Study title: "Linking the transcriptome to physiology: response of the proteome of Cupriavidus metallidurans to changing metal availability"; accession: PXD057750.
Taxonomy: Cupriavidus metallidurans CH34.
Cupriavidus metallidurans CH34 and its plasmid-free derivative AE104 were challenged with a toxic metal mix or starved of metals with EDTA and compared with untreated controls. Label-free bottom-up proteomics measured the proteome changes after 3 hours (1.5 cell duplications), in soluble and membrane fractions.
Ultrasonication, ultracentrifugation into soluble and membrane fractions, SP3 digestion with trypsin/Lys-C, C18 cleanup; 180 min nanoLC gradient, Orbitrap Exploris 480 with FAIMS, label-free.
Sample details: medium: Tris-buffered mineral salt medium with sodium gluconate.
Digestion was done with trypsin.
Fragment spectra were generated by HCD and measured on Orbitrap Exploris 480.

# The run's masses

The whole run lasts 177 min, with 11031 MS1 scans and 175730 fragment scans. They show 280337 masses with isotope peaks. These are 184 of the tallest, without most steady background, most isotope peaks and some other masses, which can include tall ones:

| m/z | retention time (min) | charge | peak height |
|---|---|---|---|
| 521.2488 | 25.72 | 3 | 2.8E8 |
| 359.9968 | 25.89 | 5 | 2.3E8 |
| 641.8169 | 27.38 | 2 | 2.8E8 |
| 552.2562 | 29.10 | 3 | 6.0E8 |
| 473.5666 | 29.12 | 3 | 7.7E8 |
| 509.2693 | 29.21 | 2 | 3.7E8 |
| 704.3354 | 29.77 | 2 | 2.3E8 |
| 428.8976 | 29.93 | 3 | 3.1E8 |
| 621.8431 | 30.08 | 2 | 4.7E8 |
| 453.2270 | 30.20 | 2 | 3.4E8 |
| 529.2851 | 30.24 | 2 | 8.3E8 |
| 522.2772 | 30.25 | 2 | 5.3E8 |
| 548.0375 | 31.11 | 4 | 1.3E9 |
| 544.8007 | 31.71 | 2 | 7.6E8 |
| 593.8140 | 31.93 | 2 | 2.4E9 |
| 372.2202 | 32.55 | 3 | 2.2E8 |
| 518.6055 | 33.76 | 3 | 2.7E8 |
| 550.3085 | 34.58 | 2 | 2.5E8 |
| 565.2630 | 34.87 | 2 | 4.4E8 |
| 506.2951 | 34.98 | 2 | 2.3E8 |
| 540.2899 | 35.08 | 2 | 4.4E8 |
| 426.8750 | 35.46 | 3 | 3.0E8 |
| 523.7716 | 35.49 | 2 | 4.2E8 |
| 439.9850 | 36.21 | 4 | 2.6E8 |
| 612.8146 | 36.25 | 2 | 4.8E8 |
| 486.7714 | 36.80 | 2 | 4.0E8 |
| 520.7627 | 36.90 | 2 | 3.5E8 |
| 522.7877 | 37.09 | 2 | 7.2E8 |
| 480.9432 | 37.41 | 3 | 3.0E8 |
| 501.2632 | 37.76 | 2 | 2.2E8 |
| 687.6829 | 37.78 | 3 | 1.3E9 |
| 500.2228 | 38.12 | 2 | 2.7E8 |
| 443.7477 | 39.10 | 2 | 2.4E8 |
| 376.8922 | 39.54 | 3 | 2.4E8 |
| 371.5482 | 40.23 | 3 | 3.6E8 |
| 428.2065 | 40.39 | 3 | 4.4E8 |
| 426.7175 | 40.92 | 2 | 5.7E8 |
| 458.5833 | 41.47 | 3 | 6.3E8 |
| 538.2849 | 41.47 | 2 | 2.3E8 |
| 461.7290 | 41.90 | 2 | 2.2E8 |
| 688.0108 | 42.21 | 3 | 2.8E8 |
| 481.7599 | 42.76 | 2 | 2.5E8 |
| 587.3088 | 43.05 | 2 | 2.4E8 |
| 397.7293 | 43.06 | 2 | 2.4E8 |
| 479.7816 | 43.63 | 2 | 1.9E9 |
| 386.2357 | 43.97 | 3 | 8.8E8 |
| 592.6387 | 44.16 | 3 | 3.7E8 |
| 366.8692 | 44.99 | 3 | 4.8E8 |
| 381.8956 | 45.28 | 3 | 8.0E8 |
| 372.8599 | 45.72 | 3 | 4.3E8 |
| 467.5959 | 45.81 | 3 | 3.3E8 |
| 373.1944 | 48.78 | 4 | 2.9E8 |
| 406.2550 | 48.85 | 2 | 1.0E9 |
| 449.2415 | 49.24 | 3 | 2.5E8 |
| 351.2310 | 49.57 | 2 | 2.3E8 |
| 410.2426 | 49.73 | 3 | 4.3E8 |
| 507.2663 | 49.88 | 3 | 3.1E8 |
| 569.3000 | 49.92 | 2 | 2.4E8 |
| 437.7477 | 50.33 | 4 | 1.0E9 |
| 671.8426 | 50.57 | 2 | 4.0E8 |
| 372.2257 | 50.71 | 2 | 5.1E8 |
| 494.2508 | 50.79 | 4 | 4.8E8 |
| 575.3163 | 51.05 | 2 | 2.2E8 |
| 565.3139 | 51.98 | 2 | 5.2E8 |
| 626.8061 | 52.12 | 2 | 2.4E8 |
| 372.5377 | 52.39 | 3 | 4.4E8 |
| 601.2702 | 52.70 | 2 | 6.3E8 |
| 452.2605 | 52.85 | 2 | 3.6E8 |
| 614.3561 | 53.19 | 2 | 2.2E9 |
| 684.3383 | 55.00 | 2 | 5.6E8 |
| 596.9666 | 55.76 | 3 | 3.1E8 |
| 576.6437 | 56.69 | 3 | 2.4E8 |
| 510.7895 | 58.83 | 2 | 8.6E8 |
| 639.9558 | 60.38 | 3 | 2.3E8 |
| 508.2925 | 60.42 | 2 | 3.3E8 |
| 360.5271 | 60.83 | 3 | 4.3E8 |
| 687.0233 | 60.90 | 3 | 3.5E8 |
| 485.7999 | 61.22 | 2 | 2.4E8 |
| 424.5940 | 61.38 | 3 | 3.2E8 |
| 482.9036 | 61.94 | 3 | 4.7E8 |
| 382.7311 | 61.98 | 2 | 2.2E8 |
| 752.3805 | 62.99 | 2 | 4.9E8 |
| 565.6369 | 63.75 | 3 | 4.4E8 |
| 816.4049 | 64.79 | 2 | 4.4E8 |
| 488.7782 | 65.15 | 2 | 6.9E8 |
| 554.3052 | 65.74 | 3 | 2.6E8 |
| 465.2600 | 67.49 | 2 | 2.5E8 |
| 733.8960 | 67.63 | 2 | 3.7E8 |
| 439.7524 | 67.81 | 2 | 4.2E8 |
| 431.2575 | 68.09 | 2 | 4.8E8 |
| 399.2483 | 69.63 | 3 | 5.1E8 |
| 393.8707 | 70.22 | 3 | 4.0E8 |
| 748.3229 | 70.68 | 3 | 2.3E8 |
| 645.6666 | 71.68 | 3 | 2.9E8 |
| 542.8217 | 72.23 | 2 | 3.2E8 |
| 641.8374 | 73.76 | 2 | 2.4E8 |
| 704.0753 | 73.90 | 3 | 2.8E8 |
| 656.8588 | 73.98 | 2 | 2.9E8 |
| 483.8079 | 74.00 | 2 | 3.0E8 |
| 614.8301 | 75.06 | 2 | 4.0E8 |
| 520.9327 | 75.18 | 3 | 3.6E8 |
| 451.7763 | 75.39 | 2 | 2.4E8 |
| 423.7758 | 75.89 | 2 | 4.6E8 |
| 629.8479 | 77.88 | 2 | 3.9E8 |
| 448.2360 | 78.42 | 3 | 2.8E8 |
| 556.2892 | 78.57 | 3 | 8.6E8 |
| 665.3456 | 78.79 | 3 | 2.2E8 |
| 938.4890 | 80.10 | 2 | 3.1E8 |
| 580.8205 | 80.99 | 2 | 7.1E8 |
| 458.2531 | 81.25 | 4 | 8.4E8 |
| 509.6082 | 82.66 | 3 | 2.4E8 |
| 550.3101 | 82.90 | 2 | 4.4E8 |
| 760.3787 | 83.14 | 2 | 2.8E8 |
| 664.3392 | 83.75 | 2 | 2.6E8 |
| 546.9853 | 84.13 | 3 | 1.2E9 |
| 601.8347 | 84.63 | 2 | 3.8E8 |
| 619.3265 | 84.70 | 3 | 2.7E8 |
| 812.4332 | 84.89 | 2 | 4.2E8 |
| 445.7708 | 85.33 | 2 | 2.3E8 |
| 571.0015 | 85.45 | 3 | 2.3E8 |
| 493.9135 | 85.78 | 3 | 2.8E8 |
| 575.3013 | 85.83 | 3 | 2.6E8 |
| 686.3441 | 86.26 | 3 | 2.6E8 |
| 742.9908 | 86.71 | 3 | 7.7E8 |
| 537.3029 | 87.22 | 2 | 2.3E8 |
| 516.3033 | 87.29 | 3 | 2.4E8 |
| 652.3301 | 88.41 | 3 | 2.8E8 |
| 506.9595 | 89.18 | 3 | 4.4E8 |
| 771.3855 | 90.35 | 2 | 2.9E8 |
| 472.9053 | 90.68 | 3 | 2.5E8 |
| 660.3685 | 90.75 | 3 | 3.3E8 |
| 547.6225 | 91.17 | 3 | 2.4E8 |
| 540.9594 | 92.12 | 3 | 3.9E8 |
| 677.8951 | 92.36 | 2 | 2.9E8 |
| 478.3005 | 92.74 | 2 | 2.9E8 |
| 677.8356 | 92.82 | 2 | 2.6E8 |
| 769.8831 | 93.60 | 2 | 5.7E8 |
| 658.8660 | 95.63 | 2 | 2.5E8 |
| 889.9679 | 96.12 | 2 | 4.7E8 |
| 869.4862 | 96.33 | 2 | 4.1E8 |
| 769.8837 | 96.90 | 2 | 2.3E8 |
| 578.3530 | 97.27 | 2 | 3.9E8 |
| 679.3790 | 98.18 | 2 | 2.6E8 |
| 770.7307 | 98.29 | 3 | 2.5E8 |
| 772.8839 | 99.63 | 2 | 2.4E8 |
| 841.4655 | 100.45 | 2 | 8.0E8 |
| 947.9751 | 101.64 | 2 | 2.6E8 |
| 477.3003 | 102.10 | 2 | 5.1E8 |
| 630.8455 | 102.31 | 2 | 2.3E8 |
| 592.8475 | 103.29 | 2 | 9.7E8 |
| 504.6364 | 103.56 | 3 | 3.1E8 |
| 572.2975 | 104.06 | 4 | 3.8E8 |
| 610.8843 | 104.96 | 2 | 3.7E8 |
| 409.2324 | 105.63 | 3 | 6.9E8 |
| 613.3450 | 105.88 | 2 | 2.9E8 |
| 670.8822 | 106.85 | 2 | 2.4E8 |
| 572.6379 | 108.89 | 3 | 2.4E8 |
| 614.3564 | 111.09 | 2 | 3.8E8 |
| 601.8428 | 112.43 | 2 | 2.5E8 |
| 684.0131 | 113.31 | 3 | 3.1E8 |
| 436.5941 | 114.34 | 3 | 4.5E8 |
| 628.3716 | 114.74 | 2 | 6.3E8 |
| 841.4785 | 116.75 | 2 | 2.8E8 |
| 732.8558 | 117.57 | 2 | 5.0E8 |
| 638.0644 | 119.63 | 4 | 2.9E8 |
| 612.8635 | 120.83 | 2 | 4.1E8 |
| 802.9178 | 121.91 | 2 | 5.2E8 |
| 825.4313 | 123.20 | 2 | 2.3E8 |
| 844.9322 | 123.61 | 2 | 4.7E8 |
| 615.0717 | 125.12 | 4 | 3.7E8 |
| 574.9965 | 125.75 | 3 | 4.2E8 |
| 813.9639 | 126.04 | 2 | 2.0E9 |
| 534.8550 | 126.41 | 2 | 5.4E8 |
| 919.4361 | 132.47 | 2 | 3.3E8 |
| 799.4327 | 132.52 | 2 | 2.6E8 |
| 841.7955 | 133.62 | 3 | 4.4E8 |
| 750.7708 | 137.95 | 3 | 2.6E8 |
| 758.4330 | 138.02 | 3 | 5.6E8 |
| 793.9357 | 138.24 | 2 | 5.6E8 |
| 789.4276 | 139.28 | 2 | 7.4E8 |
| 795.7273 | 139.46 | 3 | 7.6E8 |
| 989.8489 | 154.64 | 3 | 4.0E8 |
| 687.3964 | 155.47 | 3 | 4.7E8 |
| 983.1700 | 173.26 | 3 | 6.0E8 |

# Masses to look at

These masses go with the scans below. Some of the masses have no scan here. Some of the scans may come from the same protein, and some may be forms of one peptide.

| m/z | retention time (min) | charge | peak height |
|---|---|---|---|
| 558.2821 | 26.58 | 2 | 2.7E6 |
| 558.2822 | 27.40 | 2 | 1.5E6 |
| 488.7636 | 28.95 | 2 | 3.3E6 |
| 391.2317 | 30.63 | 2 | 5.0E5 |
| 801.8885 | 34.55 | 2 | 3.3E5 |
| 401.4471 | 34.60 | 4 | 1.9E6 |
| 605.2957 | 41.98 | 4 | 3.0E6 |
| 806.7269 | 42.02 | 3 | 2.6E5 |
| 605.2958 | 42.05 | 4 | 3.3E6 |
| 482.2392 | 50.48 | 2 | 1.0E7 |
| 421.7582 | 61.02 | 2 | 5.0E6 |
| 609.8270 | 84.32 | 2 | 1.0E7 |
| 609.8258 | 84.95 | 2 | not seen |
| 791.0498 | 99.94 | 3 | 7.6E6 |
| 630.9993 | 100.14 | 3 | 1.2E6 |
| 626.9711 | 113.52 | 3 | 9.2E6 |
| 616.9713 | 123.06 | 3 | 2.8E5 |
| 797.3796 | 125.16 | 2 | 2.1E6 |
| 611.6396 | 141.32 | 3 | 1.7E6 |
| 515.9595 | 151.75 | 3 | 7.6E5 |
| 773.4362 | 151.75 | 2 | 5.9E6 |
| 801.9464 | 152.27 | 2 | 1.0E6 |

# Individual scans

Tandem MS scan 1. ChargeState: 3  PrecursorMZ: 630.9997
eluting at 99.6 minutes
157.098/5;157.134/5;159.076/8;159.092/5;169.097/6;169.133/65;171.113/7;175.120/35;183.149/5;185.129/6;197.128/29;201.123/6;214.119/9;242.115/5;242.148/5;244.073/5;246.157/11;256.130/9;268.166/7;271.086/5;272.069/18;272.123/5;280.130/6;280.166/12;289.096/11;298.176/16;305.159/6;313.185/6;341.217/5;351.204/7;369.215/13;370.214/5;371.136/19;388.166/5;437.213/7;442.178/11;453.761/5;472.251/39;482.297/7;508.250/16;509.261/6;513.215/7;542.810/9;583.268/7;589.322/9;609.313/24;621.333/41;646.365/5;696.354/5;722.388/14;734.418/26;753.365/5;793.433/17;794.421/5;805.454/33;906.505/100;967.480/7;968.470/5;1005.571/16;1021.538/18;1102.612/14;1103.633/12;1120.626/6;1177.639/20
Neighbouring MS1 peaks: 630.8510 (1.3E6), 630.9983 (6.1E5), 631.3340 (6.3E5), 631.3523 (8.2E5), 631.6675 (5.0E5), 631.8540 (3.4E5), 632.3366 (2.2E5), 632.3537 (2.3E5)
Fragment ions:
| m/z | ion |
|---|---|
| 157.098 | internal GV |
| 157.134 | internal AL-CO |
| 171.113 | internal VA |
| 175.120 | y1 |
| 185.129 | internal AL |
| 214.119 | internal AAA |
| 246.157 | y2 |
| 271.086 | b2-H2O |
| 272.069 | b2-NH3 |
| 272.123 | internal GVD |
| 289.096 | b2 |
| 305.159 | y5^2+ |
| 313.185 | internal VAAA |
| 341.217 | internal ALGV |
| 371.136 | b3-NH3 |
| 388.166 | b3 |
| 442.178 | b4-NH3 |
| 453.761 | y8^2+ |
| 472.251 | y4 |
| 513.215 | b5-NH3 |
| 583.268 | b6-H2O |
| 589.322 | y11^2+ |
| 609.313 | y5 |
| 696.354 | b7-H2O |
| 722.388 | y6 |
| 753.365 | b8-H2O |
| 793.433 | y7 |
| 906.505 | y8 |
| 967.480 | b10-H2O |
| 1021.538 | y9 |
| 1102.612 | y10-H2O |
| 1120.626 | y10 |
| 1177.639 | y11 |
Peptide candidates:
#1 QC(cam)VAAALGVDLALHPEAR - very high, 99%
Protein: Competence-damage protein (Rmet_2064, Q1LLN3)
Probable second peptide in the scan: SAPVTAIIAFDR, charge 2, m/z 630.85; its peaks: b2 159.076, b3 256.130, y3 437.213, y4 508.250, y5 621.333, y6 734.418, y7 805.454, y9 1005.571

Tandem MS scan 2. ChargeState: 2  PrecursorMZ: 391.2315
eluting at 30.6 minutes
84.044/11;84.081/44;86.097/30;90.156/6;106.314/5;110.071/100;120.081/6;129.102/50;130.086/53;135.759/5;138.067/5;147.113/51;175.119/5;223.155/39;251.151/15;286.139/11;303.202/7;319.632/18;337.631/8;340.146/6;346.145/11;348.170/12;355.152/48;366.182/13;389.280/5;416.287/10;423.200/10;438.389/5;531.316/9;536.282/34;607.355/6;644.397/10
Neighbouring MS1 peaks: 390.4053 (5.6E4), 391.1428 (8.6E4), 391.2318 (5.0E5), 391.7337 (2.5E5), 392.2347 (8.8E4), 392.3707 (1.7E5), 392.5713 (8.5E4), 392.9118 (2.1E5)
Fragment ions:
| m/z | ion |
|---|---|
| 84.081 | immonium K-NH3 |
| 86.097 | immonium L/I |
| 110.071 | immonium H |
| 129.102 | y1-H2O |
| 130.086 | y1-NH3 |
| 147.113 | y1 |
| 223.155 | a2 |
| 251.151 | b2 |
| 286.139 | internal DLG |
| 303.202 | y3 |
| 348.170 | b3-H2O |
| 366.182 | b3 |
| 416.287 | y4 |
| 531.316 | y5 |
| 536.282 | b5 |
| 644.397 | y6 |
Peptide candidates:
#1 HIDLGVK - very high, 99%
Protein: Competence-damage protein (Rmet_2064, Q1LLN3)

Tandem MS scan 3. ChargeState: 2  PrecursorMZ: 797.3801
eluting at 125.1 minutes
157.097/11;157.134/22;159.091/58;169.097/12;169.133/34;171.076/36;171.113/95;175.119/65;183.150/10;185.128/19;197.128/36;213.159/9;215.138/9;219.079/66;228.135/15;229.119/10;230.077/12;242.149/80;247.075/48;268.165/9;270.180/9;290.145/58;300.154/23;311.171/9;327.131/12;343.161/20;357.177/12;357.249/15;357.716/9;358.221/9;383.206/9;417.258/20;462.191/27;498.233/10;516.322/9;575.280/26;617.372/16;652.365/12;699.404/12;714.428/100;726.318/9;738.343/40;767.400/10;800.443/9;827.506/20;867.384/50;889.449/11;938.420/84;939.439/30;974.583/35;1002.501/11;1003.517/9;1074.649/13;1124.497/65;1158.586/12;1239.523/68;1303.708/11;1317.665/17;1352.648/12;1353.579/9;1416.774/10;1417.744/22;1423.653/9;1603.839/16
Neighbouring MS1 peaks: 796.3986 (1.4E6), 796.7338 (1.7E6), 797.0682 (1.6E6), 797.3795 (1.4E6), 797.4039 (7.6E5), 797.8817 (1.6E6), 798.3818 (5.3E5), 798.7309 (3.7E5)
Fragment ions:
| m/z | ion |
|---|---|
| 157.134 | internal LA-CO |
| 159.091 | immonium W |
| 171.113 | b2 |
| 175.119 | y1 |
| 185.128 | internal LA |
| 229.119 | internal LD |
| 242.149 | b3 |
| 290.145 | y2 |
| 300.154 | internal ALD |
| 462.191 | y4 |
| 575.280 | y5 |
| 738.343 | y6 |
| 867.384 | y7 |
| 938.420 | y8 |
| 1124.497 | y9 |
| 1239.523 | y10 |
| 1423.653 | y12 |
Peptide candidates:
#1 GLALDWAEYIGDDR - very high, 99%
Protein: Competence-damage protein (Rmet_2064, Q1LLN3)

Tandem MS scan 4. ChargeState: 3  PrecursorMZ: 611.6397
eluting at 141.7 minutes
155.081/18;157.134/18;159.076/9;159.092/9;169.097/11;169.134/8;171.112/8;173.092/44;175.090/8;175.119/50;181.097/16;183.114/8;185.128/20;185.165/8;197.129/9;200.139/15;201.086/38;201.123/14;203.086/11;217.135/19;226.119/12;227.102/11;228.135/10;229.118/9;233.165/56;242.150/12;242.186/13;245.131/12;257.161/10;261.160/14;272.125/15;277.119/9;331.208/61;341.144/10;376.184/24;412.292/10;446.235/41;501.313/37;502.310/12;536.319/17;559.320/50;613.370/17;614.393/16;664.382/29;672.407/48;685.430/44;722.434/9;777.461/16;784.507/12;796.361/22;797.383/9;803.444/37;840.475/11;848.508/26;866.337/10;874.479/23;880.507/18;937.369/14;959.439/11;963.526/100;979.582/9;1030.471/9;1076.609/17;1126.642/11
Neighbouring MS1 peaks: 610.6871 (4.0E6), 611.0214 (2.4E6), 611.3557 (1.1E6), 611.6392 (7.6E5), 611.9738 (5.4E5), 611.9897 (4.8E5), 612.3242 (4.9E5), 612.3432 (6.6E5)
Fragment ions:
| m/z | ion |
|---|---|
| 155.081 | b2 |
| 175.119 | y1 |
| 226.119 | b3 |
| 257.161 | y2-NH3 |
| 272.125 | internal DGV |
| 331.208 | y3 |
| 341.144 | b4 |
| 446.235 | y4 |
| 559.320 | y5 |
| 672.407 | y6 |
| 796.361 | b9 |
| 803.444 | y7 |
| 874.479 | y8 |
| 1030.471 | b11 |
Peptide candidates:
#1 GPADMVGPAYAMLLDGVR - very high, 99%
Protein: Competence-damage protein (Rmet_2064, Q1LLN3)
Probable second peptide in the scan: FLDALQLFTR, charge 2, m/z 612.34; its peaks: b2 261.160, b3 376.184, y4 536.319, y5 664.382, y6 777.461, y8 963.526, y9 1076.609

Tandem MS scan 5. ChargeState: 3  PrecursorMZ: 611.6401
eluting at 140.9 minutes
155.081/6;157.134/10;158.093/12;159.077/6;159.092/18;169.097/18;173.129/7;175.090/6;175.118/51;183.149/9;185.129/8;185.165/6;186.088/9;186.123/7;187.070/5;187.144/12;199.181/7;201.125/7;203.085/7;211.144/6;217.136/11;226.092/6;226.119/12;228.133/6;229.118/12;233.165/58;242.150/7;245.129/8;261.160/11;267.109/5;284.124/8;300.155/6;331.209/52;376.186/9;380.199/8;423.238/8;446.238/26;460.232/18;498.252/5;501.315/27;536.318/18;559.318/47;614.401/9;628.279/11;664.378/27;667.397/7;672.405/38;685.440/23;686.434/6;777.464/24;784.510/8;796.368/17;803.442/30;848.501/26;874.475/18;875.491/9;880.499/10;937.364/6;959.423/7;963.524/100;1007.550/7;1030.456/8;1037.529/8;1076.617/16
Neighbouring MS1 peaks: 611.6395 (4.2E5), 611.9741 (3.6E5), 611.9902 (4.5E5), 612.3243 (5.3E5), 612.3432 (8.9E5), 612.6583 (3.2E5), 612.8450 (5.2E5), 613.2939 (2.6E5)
Same precursor as scan 4. The peaks in common include scan 4's b11, y1, y3, y4, y5, y6, y7 and y8.
Fragment ions:
| m/z | ion |
|---|---|
| 155.081 | b2 |
| 158.093 | y1-NH3 |
| 175.118 | y1 |
| 226.119 | b3 |
| 284.124 | internal PAD |
| 331.209 | y3 |
| 446.238 | y4 |
| 559.318 | y5 |
| 628.279 | b7 |
| 672.405 | y6 |
| 796.368 | b9 |
| 803.442 | y7 |
| 874.475 | y8 |
| 959.423 | b10 |
| 1030.456 | b11 |
| 1037.529 | y9 |
Peptide candidates:
#1 GPADMVGPAYAMLLDGVR - very high, 99%
Protein: Competence-damage protein (Rmet_2064, Q1LLN3)
Probable second peptide in the scan: FLDALQLFTR, charge 2, m/z 612.34; its peaks: b2 261.160, b3 376.186, y3 423.238, y4 536.318, y5 664.378, y6 777.464, y7 848.501, y8 963.524

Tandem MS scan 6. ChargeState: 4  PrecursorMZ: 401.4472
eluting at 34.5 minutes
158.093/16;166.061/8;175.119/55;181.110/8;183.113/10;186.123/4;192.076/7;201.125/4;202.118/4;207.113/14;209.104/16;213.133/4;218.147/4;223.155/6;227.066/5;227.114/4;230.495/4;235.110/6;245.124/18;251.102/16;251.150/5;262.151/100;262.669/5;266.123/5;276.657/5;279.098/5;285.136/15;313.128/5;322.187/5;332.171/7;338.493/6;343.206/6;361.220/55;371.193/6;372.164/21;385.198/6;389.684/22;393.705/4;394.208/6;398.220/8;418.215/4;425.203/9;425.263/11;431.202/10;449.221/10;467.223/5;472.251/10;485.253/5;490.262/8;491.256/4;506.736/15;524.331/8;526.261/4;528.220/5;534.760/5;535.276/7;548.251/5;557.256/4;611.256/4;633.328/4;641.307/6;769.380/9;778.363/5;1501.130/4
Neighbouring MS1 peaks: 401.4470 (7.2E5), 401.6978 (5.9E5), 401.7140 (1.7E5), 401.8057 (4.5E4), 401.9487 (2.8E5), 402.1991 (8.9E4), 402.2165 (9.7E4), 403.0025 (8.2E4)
Fragment ions:
| m/z | ion |
|---|---|
| 158.093 | y1-NH3 |
| 175.119 | y1 |
| 181.110 | y3^2+ |
| 207.113 | a2 |
| 209.104 | internal AH |
| 223.155 | internal HL-CO |
| 235.110 | b2 |
| 245.124 | y2-NH3 |
| 251.150 | internal HL |
| 262.151 | y2 |
| 266.123 | internal HQ |
| 285.136 | internal FH |
| 322.187 | internal AHL |
| 343.206 | y3-H2O |
| 361.220 | y3 |
| 372.164 | b3 |
| 385.198 | b6^2+ |
| 398.220 | internal HLF |
| 449.221 | b7^2+ |
| 472.251 | y4-H2O |
| 485.253 | b4 |
| 490.262 | y4 |
| 506.736 | b8^2+ |
| 528.220 | internal FHQD |
| 535.276 | internal HLFH |
| 548.251 | b9-H2O^2+ |
| 557.256 | b9^2+ |
| 769.380 | b6 |
Peptide candidates:
#1 YAHLFHQDTEVSR - very high, 99%
Protein: Competence-damage protein (Rmet_2064, Q1LLN3)

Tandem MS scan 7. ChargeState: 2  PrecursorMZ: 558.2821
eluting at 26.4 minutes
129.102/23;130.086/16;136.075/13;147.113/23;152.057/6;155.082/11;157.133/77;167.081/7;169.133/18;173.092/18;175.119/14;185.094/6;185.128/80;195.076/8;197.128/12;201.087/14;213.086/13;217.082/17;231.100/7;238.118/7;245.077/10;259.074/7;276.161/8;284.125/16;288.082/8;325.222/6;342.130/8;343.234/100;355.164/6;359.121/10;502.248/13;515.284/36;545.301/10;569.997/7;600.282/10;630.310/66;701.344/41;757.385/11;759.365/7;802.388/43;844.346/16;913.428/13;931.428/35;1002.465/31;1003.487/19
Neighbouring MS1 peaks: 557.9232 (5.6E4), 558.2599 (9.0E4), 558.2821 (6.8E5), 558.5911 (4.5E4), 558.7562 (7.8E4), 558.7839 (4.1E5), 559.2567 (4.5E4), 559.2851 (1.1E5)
Fragment ions:
| m/z | ion |
|---|---|
| 129.102 | y1-H2O |
| 130.086 | y1-NH3 |
| 147.113 | y1 |
| 155.082 | internal TA-H2O |
| 157.133 | a2 |
| 169.133 | internal PV-CO |
| 173.092 | internal TA |
| 185.128 | b2 |
| 197.128 | internal PV |
| 201.087 | internal AE |
| 213.086 | internal DP |
| 288.082 | internal N(deam)GD |
| 325.222 | y3-H2O |
| 343.234 | y3 |
| 359.121 | internal AN(deam)GD |
| 515.284 | y5 |
| 630.310 | y6 |
| 701.344 | y7 |
| 802.388 | y8 |
| 913.428 | y9-H2O |
| 931.428 | y9 |
| 1002.465 | y10 |
Peptide candidates:
#1 IAETAN(deam)GDPVK - very high, 99%
Protein: Competence-damage protein (Rmet_2064, Q1LLN3)

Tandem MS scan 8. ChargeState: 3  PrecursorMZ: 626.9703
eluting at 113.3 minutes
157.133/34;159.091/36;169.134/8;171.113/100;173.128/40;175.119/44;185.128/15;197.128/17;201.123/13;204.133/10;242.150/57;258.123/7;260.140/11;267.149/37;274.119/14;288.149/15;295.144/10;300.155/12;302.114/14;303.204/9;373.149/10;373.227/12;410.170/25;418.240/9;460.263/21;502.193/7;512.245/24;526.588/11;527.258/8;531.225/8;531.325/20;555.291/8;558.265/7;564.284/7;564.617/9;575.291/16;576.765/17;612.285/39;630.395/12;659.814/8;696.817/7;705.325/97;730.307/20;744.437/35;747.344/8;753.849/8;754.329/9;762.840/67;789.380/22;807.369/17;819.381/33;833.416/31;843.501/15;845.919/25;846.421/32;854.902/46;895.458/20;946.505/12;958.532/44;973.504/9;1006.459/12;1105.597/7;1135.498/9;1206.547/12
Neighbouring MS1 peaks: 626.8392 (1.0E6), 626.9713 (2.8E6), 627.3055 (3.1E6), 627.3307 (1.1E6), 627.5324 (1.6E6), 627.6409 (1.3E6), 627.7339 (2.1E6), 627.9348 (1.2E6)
Relative to scan 3, the neutral mass is about 285.14 Da heavier. The peaks in common include that scan's b2, b3 and y1. Shifted by that mass: that scan's y2 to 575.291 (y4 here), y4 to 747.344 (y6 here).
Fragment ions:
| m/z | ion |
|---|---|
| 157.133 | internal LA-CO |
| 159.091 | immonium W |
| 171.113 | b2 |
| 175.119 | y1 |
| 185.128 | internal LA |
| 242.150 | b3 |
| 258.123 | internal WA |
| 274.119 | internal DW-CO |
| 288.149 | y4^2+ |
| 300.155 | internal ALD |
| 302.114 | internal DW |
| 373.149 | internal DWA |
| 460.263 | y3 |
| 502.193 | internal DWAE |
| 512.245 | y8^2+ |
| 558.265 | y4-NH3 |
| 575.291 | y4 |
| 576.765 | y9^2+ |
| 612.285 | y10^2+ |
| 696.817 | y11-NH3^2+ |
| 705.325 | y11^2+ |
| 730.307 | y6-NH3 |
| 747.344 | y6 |
| 754.329 | y12-NH3^2+ |
| 762.840 | y12^2+ |
| 819.381 | y13^2+ |
| 854.902 | y14^2+ |
| 1006.459 | y8-NH3 |
| 1135.498 | y9-NH3 |
| 1206.547 | y10-NH3 |
Peptide candidates:
#1 GLALDWAEYIGDDRER - very high, 99%
Protein: Competence-damage protein (Rmet_2064, Q1LLN3)
Probable second peptide in the scan: FFDVNVLSGVR, charge 2, m/z 626.84; its peaks: b2 295.144, b3 410.170, y4 418.240, y5 531.325, y6 630.395, y7 744.437, y8 843.501, y9 958.532, y10 1105.597

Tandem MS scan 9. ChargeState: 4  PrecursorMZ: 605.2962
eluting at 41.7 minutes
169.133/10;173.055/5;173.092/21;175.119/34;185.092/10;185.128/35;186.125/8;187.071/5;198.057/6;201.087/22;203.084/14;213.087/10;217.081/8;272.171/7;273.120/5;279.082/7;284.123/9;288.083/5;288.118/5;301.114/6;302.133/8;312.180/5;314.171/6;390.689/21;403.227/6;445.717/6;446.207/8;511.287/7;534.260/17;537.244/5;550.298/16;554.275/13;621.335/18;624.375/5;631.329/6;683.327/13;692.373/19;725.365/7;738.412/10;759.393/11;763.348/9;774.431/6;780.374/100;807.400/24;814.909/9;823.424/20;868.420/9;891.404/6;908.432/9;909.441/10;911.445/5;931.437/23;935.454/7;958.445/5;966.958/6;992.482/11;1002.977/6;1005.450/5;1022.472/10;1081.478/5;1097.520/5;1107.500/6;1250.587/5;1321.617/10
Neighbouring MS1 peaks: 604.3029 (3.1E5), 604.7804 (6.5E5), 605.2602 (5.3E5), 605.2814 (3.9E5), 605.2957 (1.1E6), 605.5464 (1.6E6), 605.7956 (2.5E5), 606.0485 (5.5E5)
Fragment ions:
| m/z | ion |
|---|---|
| 173.055 | internal N(deam)G |
| 173.092 | internal TA |
| 175.119 | y1 |
| 185.092 | internal DP-CO |
| 185.128 | b2 |
| 187.071 | internal AN(deam) |
| 201.087 | internal AE |
| 213.087 | internal DP |
| 284.123 | internal AET-H2O |
| 288.083 | internal N(deam)GD |
| 288.118 | internal TAN(deam) |
| 302.133 | internal AET |
| 312.180 | y2 |
| 314.171 | b3 |
| 390.689 | y6^2+ |
| 445.717 | y7-H2O^2+ |
| 446.207 | y7-NH3^2+ |
| 511.287 | internal PVKAD |
| 537.244 | y4-NH3 |
| 554.275 | y4 |
| 683.327 | y5 |
| 725.365 | y12^2+ |
| 763.348 | y6-NH3 |
| 780.374 | y6 |
| 814.909 | y14-NH3^2+ |
| 823.424 | y14^2+ |
| 868.420 | b17^2+ |
| 891.404 | y7-NH3 |
| 908.432 | y7 |
| 909.441 | y16^2+ |
| 958.445 | y17-NH3^2+ |
| 966.958 | y17^2+ |
| 1005.450 | y8-NH3 |
| 1022.472 | y8 |
| 1250.587 | y10 |
| 1321.617 | y11 |
Peptide candidates:
#1 IAETAN(deam)GDPVKADLNQPENQHR - very high, 98%
Protein: Competence-damage protein (Rmet_2064, Q1LLN3)

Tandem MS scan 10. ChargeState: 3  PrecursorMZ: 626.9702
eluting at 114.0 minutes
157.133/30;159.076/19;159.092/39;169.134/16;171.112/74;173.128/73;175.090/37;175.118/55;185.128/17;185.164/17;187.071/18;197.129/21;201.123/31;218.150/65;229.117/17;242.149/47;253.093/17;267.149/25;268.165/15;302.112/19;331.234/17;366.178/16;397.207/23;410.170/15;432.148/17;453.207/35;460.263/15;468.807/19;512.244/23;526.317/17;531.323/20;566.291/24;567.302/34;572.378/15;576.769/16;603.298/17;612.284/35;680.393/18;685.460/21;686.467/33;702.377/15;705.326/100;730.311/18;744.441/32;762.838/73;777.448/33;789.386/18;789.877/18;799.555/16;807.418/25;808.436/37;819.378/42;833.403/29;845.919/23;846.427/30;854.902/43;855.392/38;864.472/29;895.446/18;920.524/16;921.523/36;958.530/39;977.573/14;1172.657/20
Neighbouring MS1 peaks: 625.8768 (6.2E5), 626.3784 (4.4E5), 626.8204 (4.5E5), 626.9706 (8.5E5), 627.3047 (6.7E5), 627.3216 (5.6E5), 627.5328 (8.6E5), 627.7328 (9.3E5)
The same precursor as scan 8. Recurring here: scan 8's y3, y8^2+, y9^2+, y10^2+, y11^2+, y12^2+, y13^2+ and y14^2+.
Fragment ions:
| m/z | ion |
|---|---|
| 159.092 | immonium W |
| 171.112 | b2 |
| 175.118 | y1 |
| 242.149 | b3 |
| 460.263 | y3 |
| 512.244 | y8^2+ |
| 576.769 | y9^2+ |
| 612.284 | y10^2+ |
| 705.326 | y11^2+ |
| 730.311 | y6-NH3 |
| 762.838 | y12^2+ |
| 819.378 | y13^2+ |
| 854.902 | y14^2+ |
Peptide candidates:
#1 GLALDWAEYIGDDRER - very high, 99%
Protein: Competence-damage protein (Rmet_2064, Q1LLN3)

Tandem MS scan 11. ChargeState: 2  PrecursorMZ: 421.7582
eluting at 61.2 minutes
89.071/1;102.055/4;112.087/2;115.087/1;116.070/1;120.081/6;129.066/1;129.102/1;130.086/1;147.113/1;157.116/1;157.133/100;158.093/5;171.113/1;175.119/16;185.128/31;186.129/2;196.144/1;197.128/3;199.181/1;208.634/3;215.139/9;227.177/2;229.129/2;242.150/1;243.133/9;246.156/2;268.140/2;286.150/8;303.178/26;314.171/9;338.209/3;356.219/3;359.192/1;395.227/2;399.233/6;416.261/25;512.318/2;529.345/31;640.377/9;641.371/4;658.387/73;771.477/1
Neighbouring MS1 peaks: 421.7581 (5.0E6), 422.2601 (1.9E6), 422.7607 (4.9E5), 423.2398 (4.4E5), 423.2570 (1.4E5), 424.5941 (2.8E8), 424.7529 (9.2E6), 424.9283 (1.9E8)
Fragment ions:
| m/z | ion |
|---|---|
| 102.055 | immonium E |
| 112.087 | immonium R-NH3 |
| 129.066 | internal GA |
| 157.133 | a2 |
| 158.093 | y1-NH3 |
| 171.113 | internal LG |
| 175.119 | y1 |
| 185.128 | b2 |
| 199.181 | internal LL-CO |
| 208.634 | y4^2+ |
| 215.139 | internal IE-CO |
| 227.177 | internal LL |
| 229.129 | y2-NH3 |
| 242.150 | internal LGA |
| 243.133 | internal IE |
| 246.156 | y2 |
| 286.150 | y3-NH3 |
| 303.178 | y3 |
| 314.171 | b3 |
| 338.209 | internal IEL-H2O |
| 356.219 | internal IEL |
| 399.233 | y4-NH3 |
| 416.261 | y4 |
| 512.318 | y5-NH3 |
| 529.345 | y5 |
| 640.377 | y6-H2O |
| 658.387 | y6 |
| 771.477 | y7 |
Peptide candidates:
#1 AIELLGAR - very high, 99%
Protein: Competence-damage protein (Rmet_2064, Q1LLN3)

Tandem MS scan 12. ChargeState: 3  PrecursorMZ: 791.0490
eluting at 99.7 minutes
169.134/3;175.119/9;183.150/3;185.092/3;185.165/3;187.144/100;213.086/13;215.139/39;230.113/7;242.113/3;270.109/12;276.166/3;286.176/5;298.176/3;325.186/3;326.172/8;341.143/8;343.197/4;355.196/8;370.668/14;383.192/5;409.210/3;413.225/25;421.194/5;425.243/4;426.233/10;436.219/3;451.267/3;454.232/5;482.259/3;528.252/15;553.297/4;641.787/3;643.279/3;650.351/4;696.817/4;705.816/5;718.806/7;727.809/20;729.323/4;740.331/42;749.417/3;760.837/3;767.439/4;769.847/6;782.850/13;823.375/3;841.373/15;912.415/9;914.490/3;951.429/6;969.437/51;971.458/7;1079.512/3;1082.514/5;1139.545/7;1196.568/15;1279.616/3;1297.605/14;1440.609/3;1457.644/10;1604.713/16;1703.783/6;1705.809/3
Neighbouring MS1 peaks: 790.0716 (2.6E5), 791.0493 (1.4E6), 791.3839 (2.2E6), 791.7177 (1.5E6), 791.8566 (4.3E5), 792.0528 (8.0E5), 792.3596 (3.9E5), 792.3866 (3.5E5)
Fragment ions:
| m/z | ion |
|---|---|
| 175.119 | y1 |
| 185.092 | internal PD-CO |
| 187.144 | a2 |
| 213.086 | internal PD |
| 215.139 | b2 |
| 230.113 | internal GAT |
| 270.109 | internal GPD |
| 276.166 | y2 |
| 286.176 | b3 |
| 325.186 | b4-H2O |
| 326.172 | internal PDI |
| 341.143 | internal AGPD |
| 343.197 | b4 |
| 370.668 | y6^2+ |
| 383.192 | internal GPDI |
| 413.225 | y3 |
| 421.194 | y7^2+ |
| 528.252 | y4 |
| 643.279 | y5 |
| 650.351 | b7-H2O |
| 729.323 | y14^2+ |
| 740.331 | y6 |
| 749.417 | b8-H2O |
| 823.375 | y7-H2O |
| 841.373 | y7 |
| 912.415 | y8 |
| 914.490 | b9 |
| 951.429 | y9-H2O |
| 969.437 | y9 |
| 1082.514 | y10 |
| 1139.545 | y11 |
| 1196.568 | y12 |
| 1297.605 | y13 |
| 1440.609 | y14-NH3 |
| 1457.644 | y14 |
| 1604.713 | y15 |
| 1703.783 | y16 |
Peptide candidates:
#1 TLAGPDIVFC(cam)TGGIGATPDDHTR - very high, 99%
Protein: Competence-damage protein (Rmet_2064, Q1LLN3)

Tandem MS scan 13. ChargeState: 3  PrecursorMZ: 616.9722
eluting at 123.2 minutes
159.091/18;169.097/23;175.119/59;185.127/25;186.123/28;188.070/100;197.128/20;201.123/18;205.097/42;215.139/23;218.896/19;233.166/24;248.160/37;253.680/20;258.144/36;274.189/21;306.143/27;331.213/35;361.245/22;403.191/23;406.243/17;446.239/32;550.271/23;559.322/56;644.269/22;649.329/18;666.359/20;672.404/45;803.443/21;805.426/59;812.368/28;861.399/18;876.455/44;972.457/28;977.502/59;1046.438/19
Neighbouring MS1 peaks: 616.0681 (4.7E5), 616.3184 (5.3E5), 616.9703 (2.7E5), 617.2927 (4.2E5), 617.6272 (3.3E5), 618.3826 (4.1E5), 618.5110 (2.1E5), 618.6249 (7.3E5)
Compared with scan 5, the neutral mass is about 16.00 Da heavier. Shared peaks include that scan's y1, y3, y4, y5, y6 and y7. Shifted by that mass: that scan's b7 to 644.269, b9 to 812.368.
Fragment ions:
| m/z | ion |
|---|---|
| 175.119 | y1 |
| 274.189 | y2 |
| 306.143 | internal AYA |
| 331.213 | y3 |
| 446.239 | y4 |
| 559.322 | y5 |
| 644.269 | b7 |
| 672.404 | y6 |
| 803.443 | y7 |
| 812.368 | b9 |
Peptide candidates:
#1 GPADM(ox)VGPAYAMLLDGVR - very high, 98%
Protein: Competence-damage protein (Rmet_2064, Q1LLN3)

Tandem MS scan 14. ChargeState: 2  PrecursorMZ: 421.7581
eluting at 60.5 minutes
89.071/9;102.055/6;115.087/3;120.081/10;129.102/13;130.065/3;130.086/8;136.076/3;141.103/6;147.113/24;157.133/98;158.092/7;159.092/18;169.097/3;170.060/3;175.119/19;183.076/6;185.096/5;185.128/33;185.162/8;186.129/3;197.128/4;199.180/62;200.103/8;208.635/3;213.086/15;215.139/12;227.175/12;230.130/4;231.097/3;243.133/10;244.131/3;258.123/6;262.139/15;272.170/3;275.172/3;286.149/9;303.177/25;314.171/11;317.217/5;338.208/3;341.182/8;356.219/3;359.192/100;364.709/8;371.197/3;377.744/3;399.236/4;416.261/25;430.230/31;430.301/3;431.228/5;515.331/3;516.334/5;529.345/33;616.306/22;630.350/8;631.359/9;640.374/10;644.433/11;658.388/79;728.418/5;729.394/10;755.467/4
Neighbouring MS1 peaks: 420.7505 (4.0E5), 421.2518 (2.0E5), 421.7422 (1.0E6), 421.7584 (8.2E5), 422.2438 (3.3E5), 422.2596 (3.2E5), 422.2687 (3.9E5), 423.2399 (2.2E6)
The same precursor as scan 11. The peaks in common include scan 11's b2, b3, y1, y3, y4, y4^2+, y5 and y6.
Fragment ions:
| m/z | ion |
|---|---|
| 102.055 | immonium E |
| 157.133 | a2 |
| 158.092 | y1-NH3 |
| 175.119 | y1 |
| 185.128 | b2 |
| 208.635 | y4^2+ |
| 286.149 | y3-NH3 |
| 303.177 | y3 |
| 314.171 | b3 |
| 338.208 | internal IEL-H2O |
| 356.219 | internal IEL |
| 399.236 | y4-NH3 |
| 416.261 | y4 |
| 529.345 | y5 |
| 640.374 | y6-H2O |
| 658.388 | y6 |
Peptide candidates:
#1 AIELLGAR - very high, 98%
Protein: Competence-damage protein (Rmet_2064, Q1LLN3)
Probable second peptide in the scan: ILWAPDK, charge 2, m/z 421.74; its peaks: y1 147.113, b2 227.175, y2 262.139, y3 359.192, y4 430.230, y5 616.306, y6 729.394

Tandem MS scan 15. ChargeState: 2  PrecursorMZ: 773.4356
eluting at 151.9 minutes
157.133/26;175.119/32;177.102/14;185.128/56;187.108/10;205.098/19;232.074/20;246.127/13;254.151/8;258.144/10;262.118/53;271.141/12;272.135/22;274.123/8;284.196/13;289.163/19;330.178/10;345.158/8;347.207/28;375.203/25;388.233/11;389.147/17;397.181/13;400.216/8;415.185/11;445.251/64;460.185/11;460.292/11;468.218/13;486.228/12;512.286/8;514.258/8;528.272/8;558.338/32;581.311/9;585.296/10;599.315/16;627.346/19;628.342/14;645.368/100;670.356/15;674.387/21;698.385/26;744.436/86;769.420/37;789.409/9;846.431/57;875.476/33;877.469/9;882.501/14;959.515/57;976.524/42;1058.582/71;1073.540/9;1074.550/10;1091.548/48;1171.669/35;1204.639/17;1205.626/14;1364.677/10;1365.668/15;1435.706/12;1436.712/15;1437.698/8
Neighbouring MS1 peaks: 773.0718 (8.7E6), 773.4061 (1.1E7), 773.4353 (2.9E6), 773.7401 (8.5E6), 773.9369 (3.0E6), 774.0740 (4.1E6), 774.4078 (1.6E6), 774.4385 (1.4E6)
Fragment ions:
| m/z | ion |
|---|---|
| 175.119 | y1 |
| 177.102 | a2 |
| 205.098 | b2 |
| 258.144 | internal LSG |
| 262.118 | b3 |
| 347.207 | a4 |
| 375.203 | b4 |
| 415.185 | internal IGDE |
| 674.387 | y6 |
| 789.409 | y7 |
| 846.431 | y8 |
| 959.515 | y9 |
| 1058.582 | y10 |
| 1171.669 | y11 |
Peptide candidates:
#1 GFGLIVIGDEILSGR - very high, 99%
Protein: Competence-damage protein (Rmet_2064, Q1LLN3)
Probable second peptide in the scan: LAVSGAGAAAIAC(cam)LDTMVSLGVNR, charge 3, m/z 773.07; its peaks: b2 185.128, b3 284.196, y2 289.163, y3 388.233, y4 445.251, y5 558.338, b8 627.346, y6 645.368, b9 698.385, y7 744.436, b10 769.420, y8 875.476, b11 882.501, y9 976.524, y10 1091.548, y11 1204.639, y13 1435.706

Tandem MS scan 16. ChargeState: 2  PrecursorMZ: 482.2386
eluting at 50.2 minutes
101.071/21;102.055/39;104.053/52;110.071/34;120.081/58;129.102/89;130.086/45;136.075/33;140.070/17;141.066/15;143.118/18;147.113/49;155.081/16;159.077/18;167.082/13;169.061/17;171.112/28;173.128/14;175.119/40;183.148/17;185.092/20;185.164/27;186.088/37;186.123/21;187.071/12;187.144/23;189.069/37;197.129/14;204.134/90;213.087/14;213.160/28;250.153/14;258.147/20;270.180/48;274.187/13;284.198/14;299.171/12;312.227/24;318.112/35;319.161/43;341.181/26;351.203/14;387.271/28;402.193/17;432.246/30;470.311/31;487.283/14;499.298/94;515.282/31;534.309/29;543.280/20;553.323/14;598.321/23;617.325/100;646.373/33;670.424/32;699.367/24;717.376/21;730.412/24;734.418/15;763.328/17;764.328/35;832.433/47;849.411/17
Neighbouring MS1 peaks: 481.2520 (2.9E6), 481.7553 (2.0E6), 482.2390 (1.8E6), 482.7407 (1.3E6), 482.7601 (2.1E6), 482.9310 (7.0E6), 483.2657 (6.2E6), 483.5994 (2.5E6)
Fragment ions:
| m/z | ion |
|---|---|
| 102.055 | immonium E |
| 104.053 | immonium M |
| 120.081 | immonium F |
| 175.119 | y1 |
| 189.069 | b2 |
| 250.153 | y5^2+ |
| 318.112 | b3 |
| 499.298 | y5 |
| 646.373 | y6 |
| 832.433 | y8 |
Peptide candidates:
#1 MGEFPVGAR - very high, 98%
Protein: Competence-damage protein (Rmet_2064, Q1LLN3)
Probable second peptide in the scan: KESGITTLGQLDGK, charge 3, m/z 482.93; its peaks: y1 147.113, y2 204.134, b2 258.147, y3 319.161, y4 432.246, b5 515.282, y6 617.325, b7 717.376, y7 730.412

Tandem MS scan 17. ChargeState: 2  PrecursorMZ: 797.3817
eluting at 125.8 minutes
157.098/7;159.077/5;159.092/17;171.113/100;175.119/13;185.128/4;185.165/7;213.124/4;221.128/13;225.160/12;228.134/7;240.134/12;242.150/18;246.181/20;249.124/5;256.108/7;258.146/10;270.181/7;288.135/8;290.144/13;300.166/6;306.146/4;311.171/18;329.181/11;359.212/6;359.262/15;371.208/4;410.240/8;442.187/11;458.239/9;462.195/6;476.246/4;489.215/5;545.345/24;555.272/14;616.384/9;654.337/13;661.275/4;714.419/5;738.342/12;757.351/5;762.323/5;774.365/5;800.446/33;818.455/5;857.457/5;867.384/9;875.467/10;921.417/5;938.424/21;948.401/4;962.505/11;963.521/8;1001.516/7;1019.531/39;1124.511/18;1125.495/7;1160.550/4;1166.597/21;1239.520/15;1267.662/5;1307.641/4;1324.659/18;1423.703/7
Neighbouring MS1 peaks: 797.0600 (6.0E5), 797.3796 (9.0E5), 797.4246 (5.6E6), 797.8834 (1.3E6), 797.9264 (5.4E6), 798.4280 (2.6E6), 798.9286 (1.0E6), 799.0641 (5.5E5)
Same precursor as scan 3. The peaks in common include scan 3's y1, y2, y4, y6, y7, y8, y9 and y10.
Fragment ions:
| m/z | ion |
|---|---|
| 159.092 | immonium W |
| 171.113 | b2 |
| 175.119 | y1 |
| 242.150 | b3 |
| 290.144 | y2 |
| 462.195 | y4 |
| 738.342 | y6 |
| 867.384 | y7 |
| 938.424 | y8 |
| 1124.511 | y9 |
| 1239.520 | y10 |
Peptide candidates:
#1 GLALDWAEYIGDDR - very high, 99%
Protein: Competence-damage protein (Rmet_2064, Q1LLN3)

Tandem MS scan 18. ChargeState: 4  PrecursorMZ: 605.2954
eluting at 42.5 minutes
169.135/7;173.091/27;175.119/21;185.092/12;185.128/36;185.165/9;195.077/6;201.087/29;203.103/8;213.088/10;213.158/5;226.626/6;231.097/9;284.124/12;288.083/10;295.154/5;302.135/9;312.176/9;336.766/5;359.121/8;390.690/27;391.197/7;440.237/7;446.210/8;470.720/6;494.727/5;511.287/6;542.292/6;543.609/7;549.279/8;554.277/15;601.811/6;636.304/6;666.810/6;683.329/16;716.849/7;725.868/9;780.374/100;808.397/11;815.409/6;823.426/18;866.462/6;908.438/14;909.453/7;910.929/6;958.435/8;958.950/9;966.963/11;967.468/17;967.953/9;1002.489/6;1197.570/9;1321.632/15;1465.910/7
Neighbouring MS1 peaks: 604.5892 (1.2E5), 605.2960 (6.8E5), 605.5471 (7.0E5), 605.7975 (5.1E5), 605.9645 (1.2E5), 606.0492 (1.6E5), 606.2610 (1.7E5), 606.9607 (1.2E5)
Same precursor as scan 9. The peaks in common include that scan's y5, y6, y6^2+, y7, y11, y14^2+, y16^2+ and y17^2+.
Fragment ions:
| m/z | ion |
|---|---|
| 173.091 | internal TA |
| 175.119 | y1 |
| 185.092 | internal DP-CO |
| 185.128 | b2 |
| 201.087 | internal AE |
| 203.103 | internal ET-CO |
| 213.088 | internal DP |
| 231.097 | internal ET |
| 284.124 | internal AET-H2O |
| 288.083 | internal N(deam)GD |
| 295.154 | y2-NH3 |
| 302.135 | internal AET |
| 312.176 | y2 |
| 359.121 | internal AN(deam)GD |
| 390.690 | y6^2+ |
| 440.237 | y3 |
| 446.210 | y7-NH3^2+ |
| 511.287 | internal PVKAD |
| 549.279 | b11^2+ |
| 554.277 | y4 |
| 683.329 | y5 |
| 716.849 | y12-NH3^2+ |
| 780.374 | y6 |
| 823.426 | y14^2+ |
| 908.438 | y7 |
| 909.453 | y16^2+ |
| 958.435 | y17-NH3^2+ |
| 966.963 | y17^2+ |
| 967.468 | y17^2+ iso1 |
| 1002.489 | y18^2+ |
| 1321.632 | y11 |
Peptide candidates:
#1 IAETAN(deam)GDPVKADLNQPENQHR - very high, 98%
Protein: Competence-damage protein (Rmet_2064, Q1LLN3)

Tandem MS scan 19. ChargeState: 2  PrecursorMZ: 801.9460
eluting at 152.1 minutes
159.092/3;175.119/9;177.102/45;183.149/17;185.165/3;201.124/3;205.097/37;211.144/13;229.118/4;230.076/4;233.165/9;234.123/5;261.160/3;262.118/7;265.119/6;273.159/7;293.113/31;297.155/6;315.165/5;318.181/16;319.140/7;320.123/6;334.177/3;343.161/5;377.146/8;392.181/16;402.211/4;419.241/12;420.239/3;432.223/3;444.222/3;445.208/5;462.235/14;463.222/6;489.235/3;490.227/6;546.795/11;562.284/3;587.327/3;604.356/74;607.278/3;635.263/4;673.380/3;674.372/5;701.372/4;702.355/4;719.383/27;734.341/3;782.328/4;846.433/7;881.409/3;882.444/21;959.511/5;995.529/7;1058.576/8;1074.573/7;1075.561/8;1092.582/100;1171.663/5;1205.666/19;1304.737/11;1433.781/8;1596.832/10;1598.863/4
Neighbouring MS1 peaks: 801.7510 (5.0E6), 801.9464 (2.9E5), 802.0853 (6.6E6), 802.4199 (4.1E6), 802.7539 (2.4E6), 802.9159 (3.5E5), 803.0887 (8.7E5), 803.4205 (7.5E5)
Fragment ions:
| m/z | ion |
|---|---|
| 175.119 | y1 |
| 234.123 | a2 |
| 262.118 | b2 |
| 319.140 | b3 |
| 432.223 | b4 |
| 674.372 | y6 |
| 846.433 | y8 |
| 959.511 | y9 |
| 1058.576 | y10 |
| 1171.663 | y11 |
Peptide candidates:
#1 (cam)-GFGLIVIGDEILSGR - very low, 35%
#2 something else - moderate, 65%
Protein: Competence-damage protein (Rmet_2064, Q1LLN3), if the peptide is right

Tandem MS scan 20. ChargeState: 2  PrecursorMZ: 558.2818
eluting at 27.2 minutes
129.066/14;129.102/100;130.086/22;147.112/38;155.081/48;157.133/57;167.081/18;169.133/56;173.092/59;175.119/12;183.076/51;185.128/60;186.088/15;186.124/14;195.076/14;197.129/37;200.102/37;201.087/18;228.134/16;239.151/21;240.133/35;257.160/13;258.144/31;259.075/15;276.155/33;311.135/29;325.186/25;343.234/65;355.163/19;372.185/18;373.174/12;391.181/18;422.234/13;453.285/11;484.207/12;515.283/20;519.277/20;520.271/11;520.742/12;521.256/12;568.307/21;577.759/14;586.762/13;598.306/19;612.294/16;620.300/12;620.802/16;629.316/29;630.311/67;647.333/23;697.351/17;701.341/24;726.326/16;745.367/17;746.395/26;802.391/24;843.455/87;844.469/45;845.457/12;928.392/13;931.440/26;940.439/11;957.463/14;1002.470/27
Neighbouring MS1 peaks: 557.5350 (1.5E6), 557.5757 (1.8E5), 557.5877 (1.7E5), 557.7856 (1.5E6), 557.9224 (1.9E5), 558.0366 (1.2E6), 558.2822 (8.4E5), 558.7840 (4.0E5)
Same precursor as scan 7. Shared peaks include scan 7's y1, y3, y5, y6, y7, y8, y9 and y10.
Fragment ions:
| m/z | ion |
|---|---|
| 129.102 | y1-H2O |
| 130.086 | y1-NH3 |
| 147.112 | y1 |
| 157.133 | a2 |
| 185.128 | b2 |
| 258.144 | y5^2+ |
| 343.234 | y3 |
| 515.283 | y5 |
| 612.294 | y6-H2O |
| 630.311 | y6 |
| 701.341 | y7 |
| 802.391 | y8 |
| 931.440 | y9 |
| 1002.470 | y10 |
Peptide candidates:
#1 IAETAN(deam)GDPVK - very high, 98%
Protein: Competence-damage protein (Rmet_2064, Q1LLN3)

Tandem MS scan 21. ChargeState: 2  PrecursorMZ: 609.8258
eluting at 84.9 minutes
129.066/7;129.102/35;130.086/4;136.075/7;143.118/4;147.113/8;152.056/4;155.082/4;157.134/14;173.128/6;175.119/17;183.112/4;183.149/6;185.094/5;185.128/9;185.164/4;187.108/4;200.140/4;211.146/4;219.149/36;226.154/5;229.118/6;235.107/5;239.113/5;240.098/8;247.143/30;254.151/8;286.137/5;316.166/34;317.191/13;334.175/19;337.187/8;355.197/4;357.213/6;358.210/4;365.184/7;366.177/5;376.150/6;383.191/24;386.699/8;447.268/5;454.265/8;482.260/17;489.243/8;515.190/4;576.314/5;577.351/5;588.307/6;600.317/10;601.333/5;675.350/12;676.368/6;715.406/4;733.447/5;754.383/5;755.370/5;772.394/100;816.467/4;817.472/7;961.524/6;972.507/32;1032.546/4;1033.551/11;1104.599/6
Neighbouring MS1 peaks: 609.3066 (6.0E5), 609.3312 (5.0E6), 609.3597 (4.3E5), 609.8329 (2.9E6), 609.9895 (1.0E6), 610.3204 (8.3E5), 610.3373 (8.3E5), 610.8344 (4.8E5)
Fragment ions:
| m/z | ion |
|---|---|
| 175.119 | y1 |
| 187.108 | internal SV |
| 219.149 | a2 |
| 235.107 | internal FS |
| 247.143 | b2 |
| 316.166 | b3-H2O |
| 317.191 | y3 |
| 334.175 | b3 |
| 386.699 | y8^2+ |
| 489.243 | y5 |
| 588.307 | y6 |
| 675.350 | y7 |
| 754.383 | y8-H2O |
| 755.370 | y8-NH3 |
| 772.394 | y8 |
| 972.507 | y10 |
Peptide candidates:
#1 VFSLPSVGDAAR - very high, 99%
Protein: Competence-damage protein (Rmet_2064, Q1LLN3)

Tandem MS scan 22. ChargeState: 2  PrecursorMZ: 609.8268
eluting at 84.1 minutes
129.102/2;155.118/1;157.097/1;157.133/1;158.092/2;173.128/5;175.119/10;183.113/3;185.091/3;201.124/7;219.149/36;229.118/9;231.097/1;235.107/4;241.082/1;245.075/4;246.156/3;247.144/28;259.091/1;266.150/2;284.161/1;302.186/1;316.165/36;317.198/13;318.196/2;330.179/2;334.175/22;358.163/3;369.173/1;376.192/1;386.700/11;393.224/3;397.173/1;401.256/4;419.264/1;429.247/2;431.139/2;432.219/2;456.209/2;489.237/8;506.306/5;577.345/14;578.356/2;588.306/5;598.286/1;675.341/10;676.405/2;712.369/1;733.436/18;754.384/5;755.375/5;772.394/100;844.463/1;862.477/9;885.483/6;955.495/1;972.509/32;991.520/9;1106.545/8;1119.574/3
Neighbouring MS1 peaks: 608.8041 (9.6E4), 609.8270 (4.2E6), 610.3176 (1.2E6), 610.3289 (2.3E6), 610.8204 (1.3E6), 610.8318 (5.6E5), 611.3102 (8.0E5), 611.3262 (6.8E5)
Same precursor as scan 21. The peaks in common include that scan's b3, y1, y5, y6, y7, y8, y8^2+ and y10.
Fragment ions:
| m/z | ion |
|---|---|
| 129.102 | internal VG-CO |
| 157.097 | internal VG |
| 158.092 | y1-NH3 |
| 173.128 | internal SL-CO |
| 175.119 | y1 |
| 183.113 | internal SL-H2O |
| 185.091 | internal PS |
| 201.124 | internal SL |
| 219.149 | a2 |
| 235.107 | internal FS |
| 246.156 | y2 |
| 247.144 | b2 |
| 266.150 | internal PSV-H2O |
| 284.161 | internal PSV |
| 316.165 | b3-H2O |
| 334.175 | b3 |
| 386.700 | y8^2+ |
| 429.247 | b4-H2O |
| 432.219 | y4 |
| 456.209 | internal PSVGD |
| 489.237 | y5 |
| 588.306 | y6 |
| 675.341 | y7 |
| 754.384 | y8-H2O |
| 772.394 | y8 |
| 885.483 | y9 |
| 955.495 | b10-H2O |
| 972.509 | y10 |
| 1119.574 | y11 |
Peptide candidates:
#1 VFSLPSVGDAAR - very high, 99%
Protein: Competence-damage protein (Rmet_2064, Q1LLN3)
Probable second peptide in the scan: LDEEGVALFAR, charge 2, m/z 610.32; its peaks: b2 229.118, b3 358.163, y3 393.224, y4 506.306, y5 577.345, y7 733.436, y8 862.477, y9 991.520, y10 1106.545

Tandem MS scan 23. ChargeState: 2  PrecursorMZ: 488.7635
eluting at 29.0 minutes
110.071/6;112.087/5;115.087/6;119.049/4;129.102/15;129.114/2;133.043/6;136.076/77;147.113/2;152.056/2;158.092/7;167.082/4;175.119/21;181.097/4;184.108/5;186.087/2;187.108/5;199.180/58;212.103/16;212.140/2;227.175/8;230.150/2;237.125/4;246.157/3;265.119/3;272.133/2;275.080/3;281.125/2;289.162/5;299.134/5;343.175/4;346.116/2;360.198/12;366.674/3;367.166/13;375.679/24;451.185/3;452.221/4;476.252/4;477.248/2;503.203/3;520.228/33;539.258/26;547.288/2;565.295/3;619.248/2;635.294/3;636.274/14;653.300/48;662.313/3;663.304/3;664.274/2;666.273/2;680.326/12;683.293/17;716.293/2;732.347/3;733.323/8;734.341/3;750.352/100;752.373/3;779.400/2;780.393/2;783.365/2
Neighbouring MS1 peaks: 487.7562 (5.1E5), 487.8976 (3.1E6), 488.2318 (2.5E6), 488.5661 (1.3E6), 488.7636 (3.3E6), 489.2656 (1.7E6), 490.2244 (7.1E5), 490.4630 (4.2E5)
Fragment ions:
| m/z | ion |
|---|---|
| 112.087 | immonium R-NH3 |
| 129.114 | immonium R |
| 136.076 | immonium Y |
| 158.092 | y1-NH3 |
| 175.119 | y1 |
| 184.108 | internal PN-CO |
| 199.180 | a2 |
| 212.103 | internal PN |
| 227.175 | b2 |
| 272.133 | y2-NH3 |
| 281.125 | internal PNS-H2O |
| 289.162 | y2 |
| 299.134 | internal PNS |
| 366.674 | y6-H2O^2+ |
| 367.166 | y6-NH3^2+ |
| 375.679 | y6^2+ |
| 452.221 | y3 |
| 539.258 | y4 |
| 635.294 | y5-H2O |
| 636.274 | y5-NH3 |
| 653.300 | y5 |
| 732.347 | y6-H2O |
| 733.323 | y6-NH3 |
| 750.352 | y6 |
Peptide candidates:
#1 IIPNSYNR - very high, 99%
Protein: Competence-damage protein (Rmet_2064, Q1LLN3)
Probable second peptide in the scan: KTYTADVYC(cam)NAR, charge 3, m/z 487.90; its peaks: b2 230.150, y2 246.157, y3 360.198, y4 520.228, b5 565.295, b6 680.326, y5 683.293

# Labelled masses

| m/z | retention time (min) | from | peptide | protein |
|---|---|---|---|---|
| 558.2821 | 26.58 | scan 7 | IAETAN(deam)GDPVK | Competence-damage protein (Q1LLN3) |
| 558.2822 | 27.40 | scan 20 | IAETAN(deam)GDPVK | Competence-damage protein (Q1LLN3) |
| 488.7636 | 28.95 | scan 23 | IIPNSYNR | Competence-damage protein (Q1LLN3) |
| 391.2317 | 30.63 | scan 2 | HIDLGVK | Competence-damage protein (Q1LLN3) |
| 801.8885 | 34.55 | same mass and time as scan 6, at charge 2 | YAHLFHQDTEVSR | Competence-damage protein (Q1LLN3) |
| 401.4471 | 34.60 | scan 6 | YAHLFHQDTEVSR | Competence-damage protein (Q1LLN3) |
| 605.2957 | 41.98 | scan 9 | IAETAN(deam)GDPVKADLNQPENQHR | Competence-damage protein (Q1LLN3) |
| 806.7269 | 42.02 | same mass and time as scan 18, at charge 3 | IAETAN(deam)GDPVKADLNQPENQHR | Competence-damage protein (Q1LLN3) |
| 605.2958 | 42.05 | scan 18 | IAETAN(deam)GDPVKADLNQPENQHR | Competence-damage protein (Q1LLN3) |
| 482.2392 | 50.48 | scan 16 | MGEFPVGAR | Competence-damage protein (Q1LLN3) |
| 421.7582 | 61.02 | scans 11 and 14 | AIELLGAR | Competence-damage protein (Q1LLN3) |
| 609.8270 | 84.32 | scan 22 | VFSLPSVGDAAR | Competence-damage protein (Q1LLN3) |
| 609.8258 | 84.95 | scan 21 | VFSLPSVGDAAR | Competence-damage protein (Q1LLN3) |
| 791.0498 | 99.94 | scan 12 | TLAGPDIVFC(cam)TGGIGATPDDHTR | Competence-damage protein (Q1LLN3) |
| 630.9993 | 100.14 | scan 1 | QC(cam)VAAALGVDLALHPEAR | Competence-damage protein (Q1LLN3) |
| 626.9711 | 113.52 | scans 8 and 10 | GLALDWAEYIGDDRER | Competence-damage protein (Q1LLN3) |
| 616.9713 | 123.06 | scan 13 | GPADM(ox)VGPAYAMLLDGVR | Competence-damage protein (Q1LLN3) |
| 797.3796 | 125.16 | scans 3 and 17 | GLALDWAEYIGDDR | Competence-damage protein (Q1LLN3) |
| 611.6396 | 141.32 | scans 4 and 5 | GPADMVGPAYAMLLDGVR | Competence-damage protein (Q1LLN3) |
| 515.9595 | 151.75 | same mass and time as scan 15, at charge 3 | GFGLIVIGDEILSGR | Competence-damage protein (Q1LLN3) |
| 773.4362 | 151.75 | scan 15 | GFGLIVIGDEILSGR | Competence-damage protein (Q1LLN3) |
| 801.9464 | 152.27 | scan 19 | (cam)-GFGLIVIGDEILSGR (only a guess) | Competence-damage protein (Q1LLN3), if the peptide is right |

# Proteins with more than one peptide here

- Scans 1, 2, 3, 4, 5, 6, 7, 8, 9, 10, 11, 12, 13, 14, 15, 16, 17, 18, 20, 21, 22 and 23: 14 peptides of Competence-damage protein (Rmet_2064, Q1LLN3). These scans cover residues 2-16, 25-48, 56-96, 103-124, 127-143, 174-186, 214-225 and 233-257 of its 266 residues. Scan 19 may belong here too.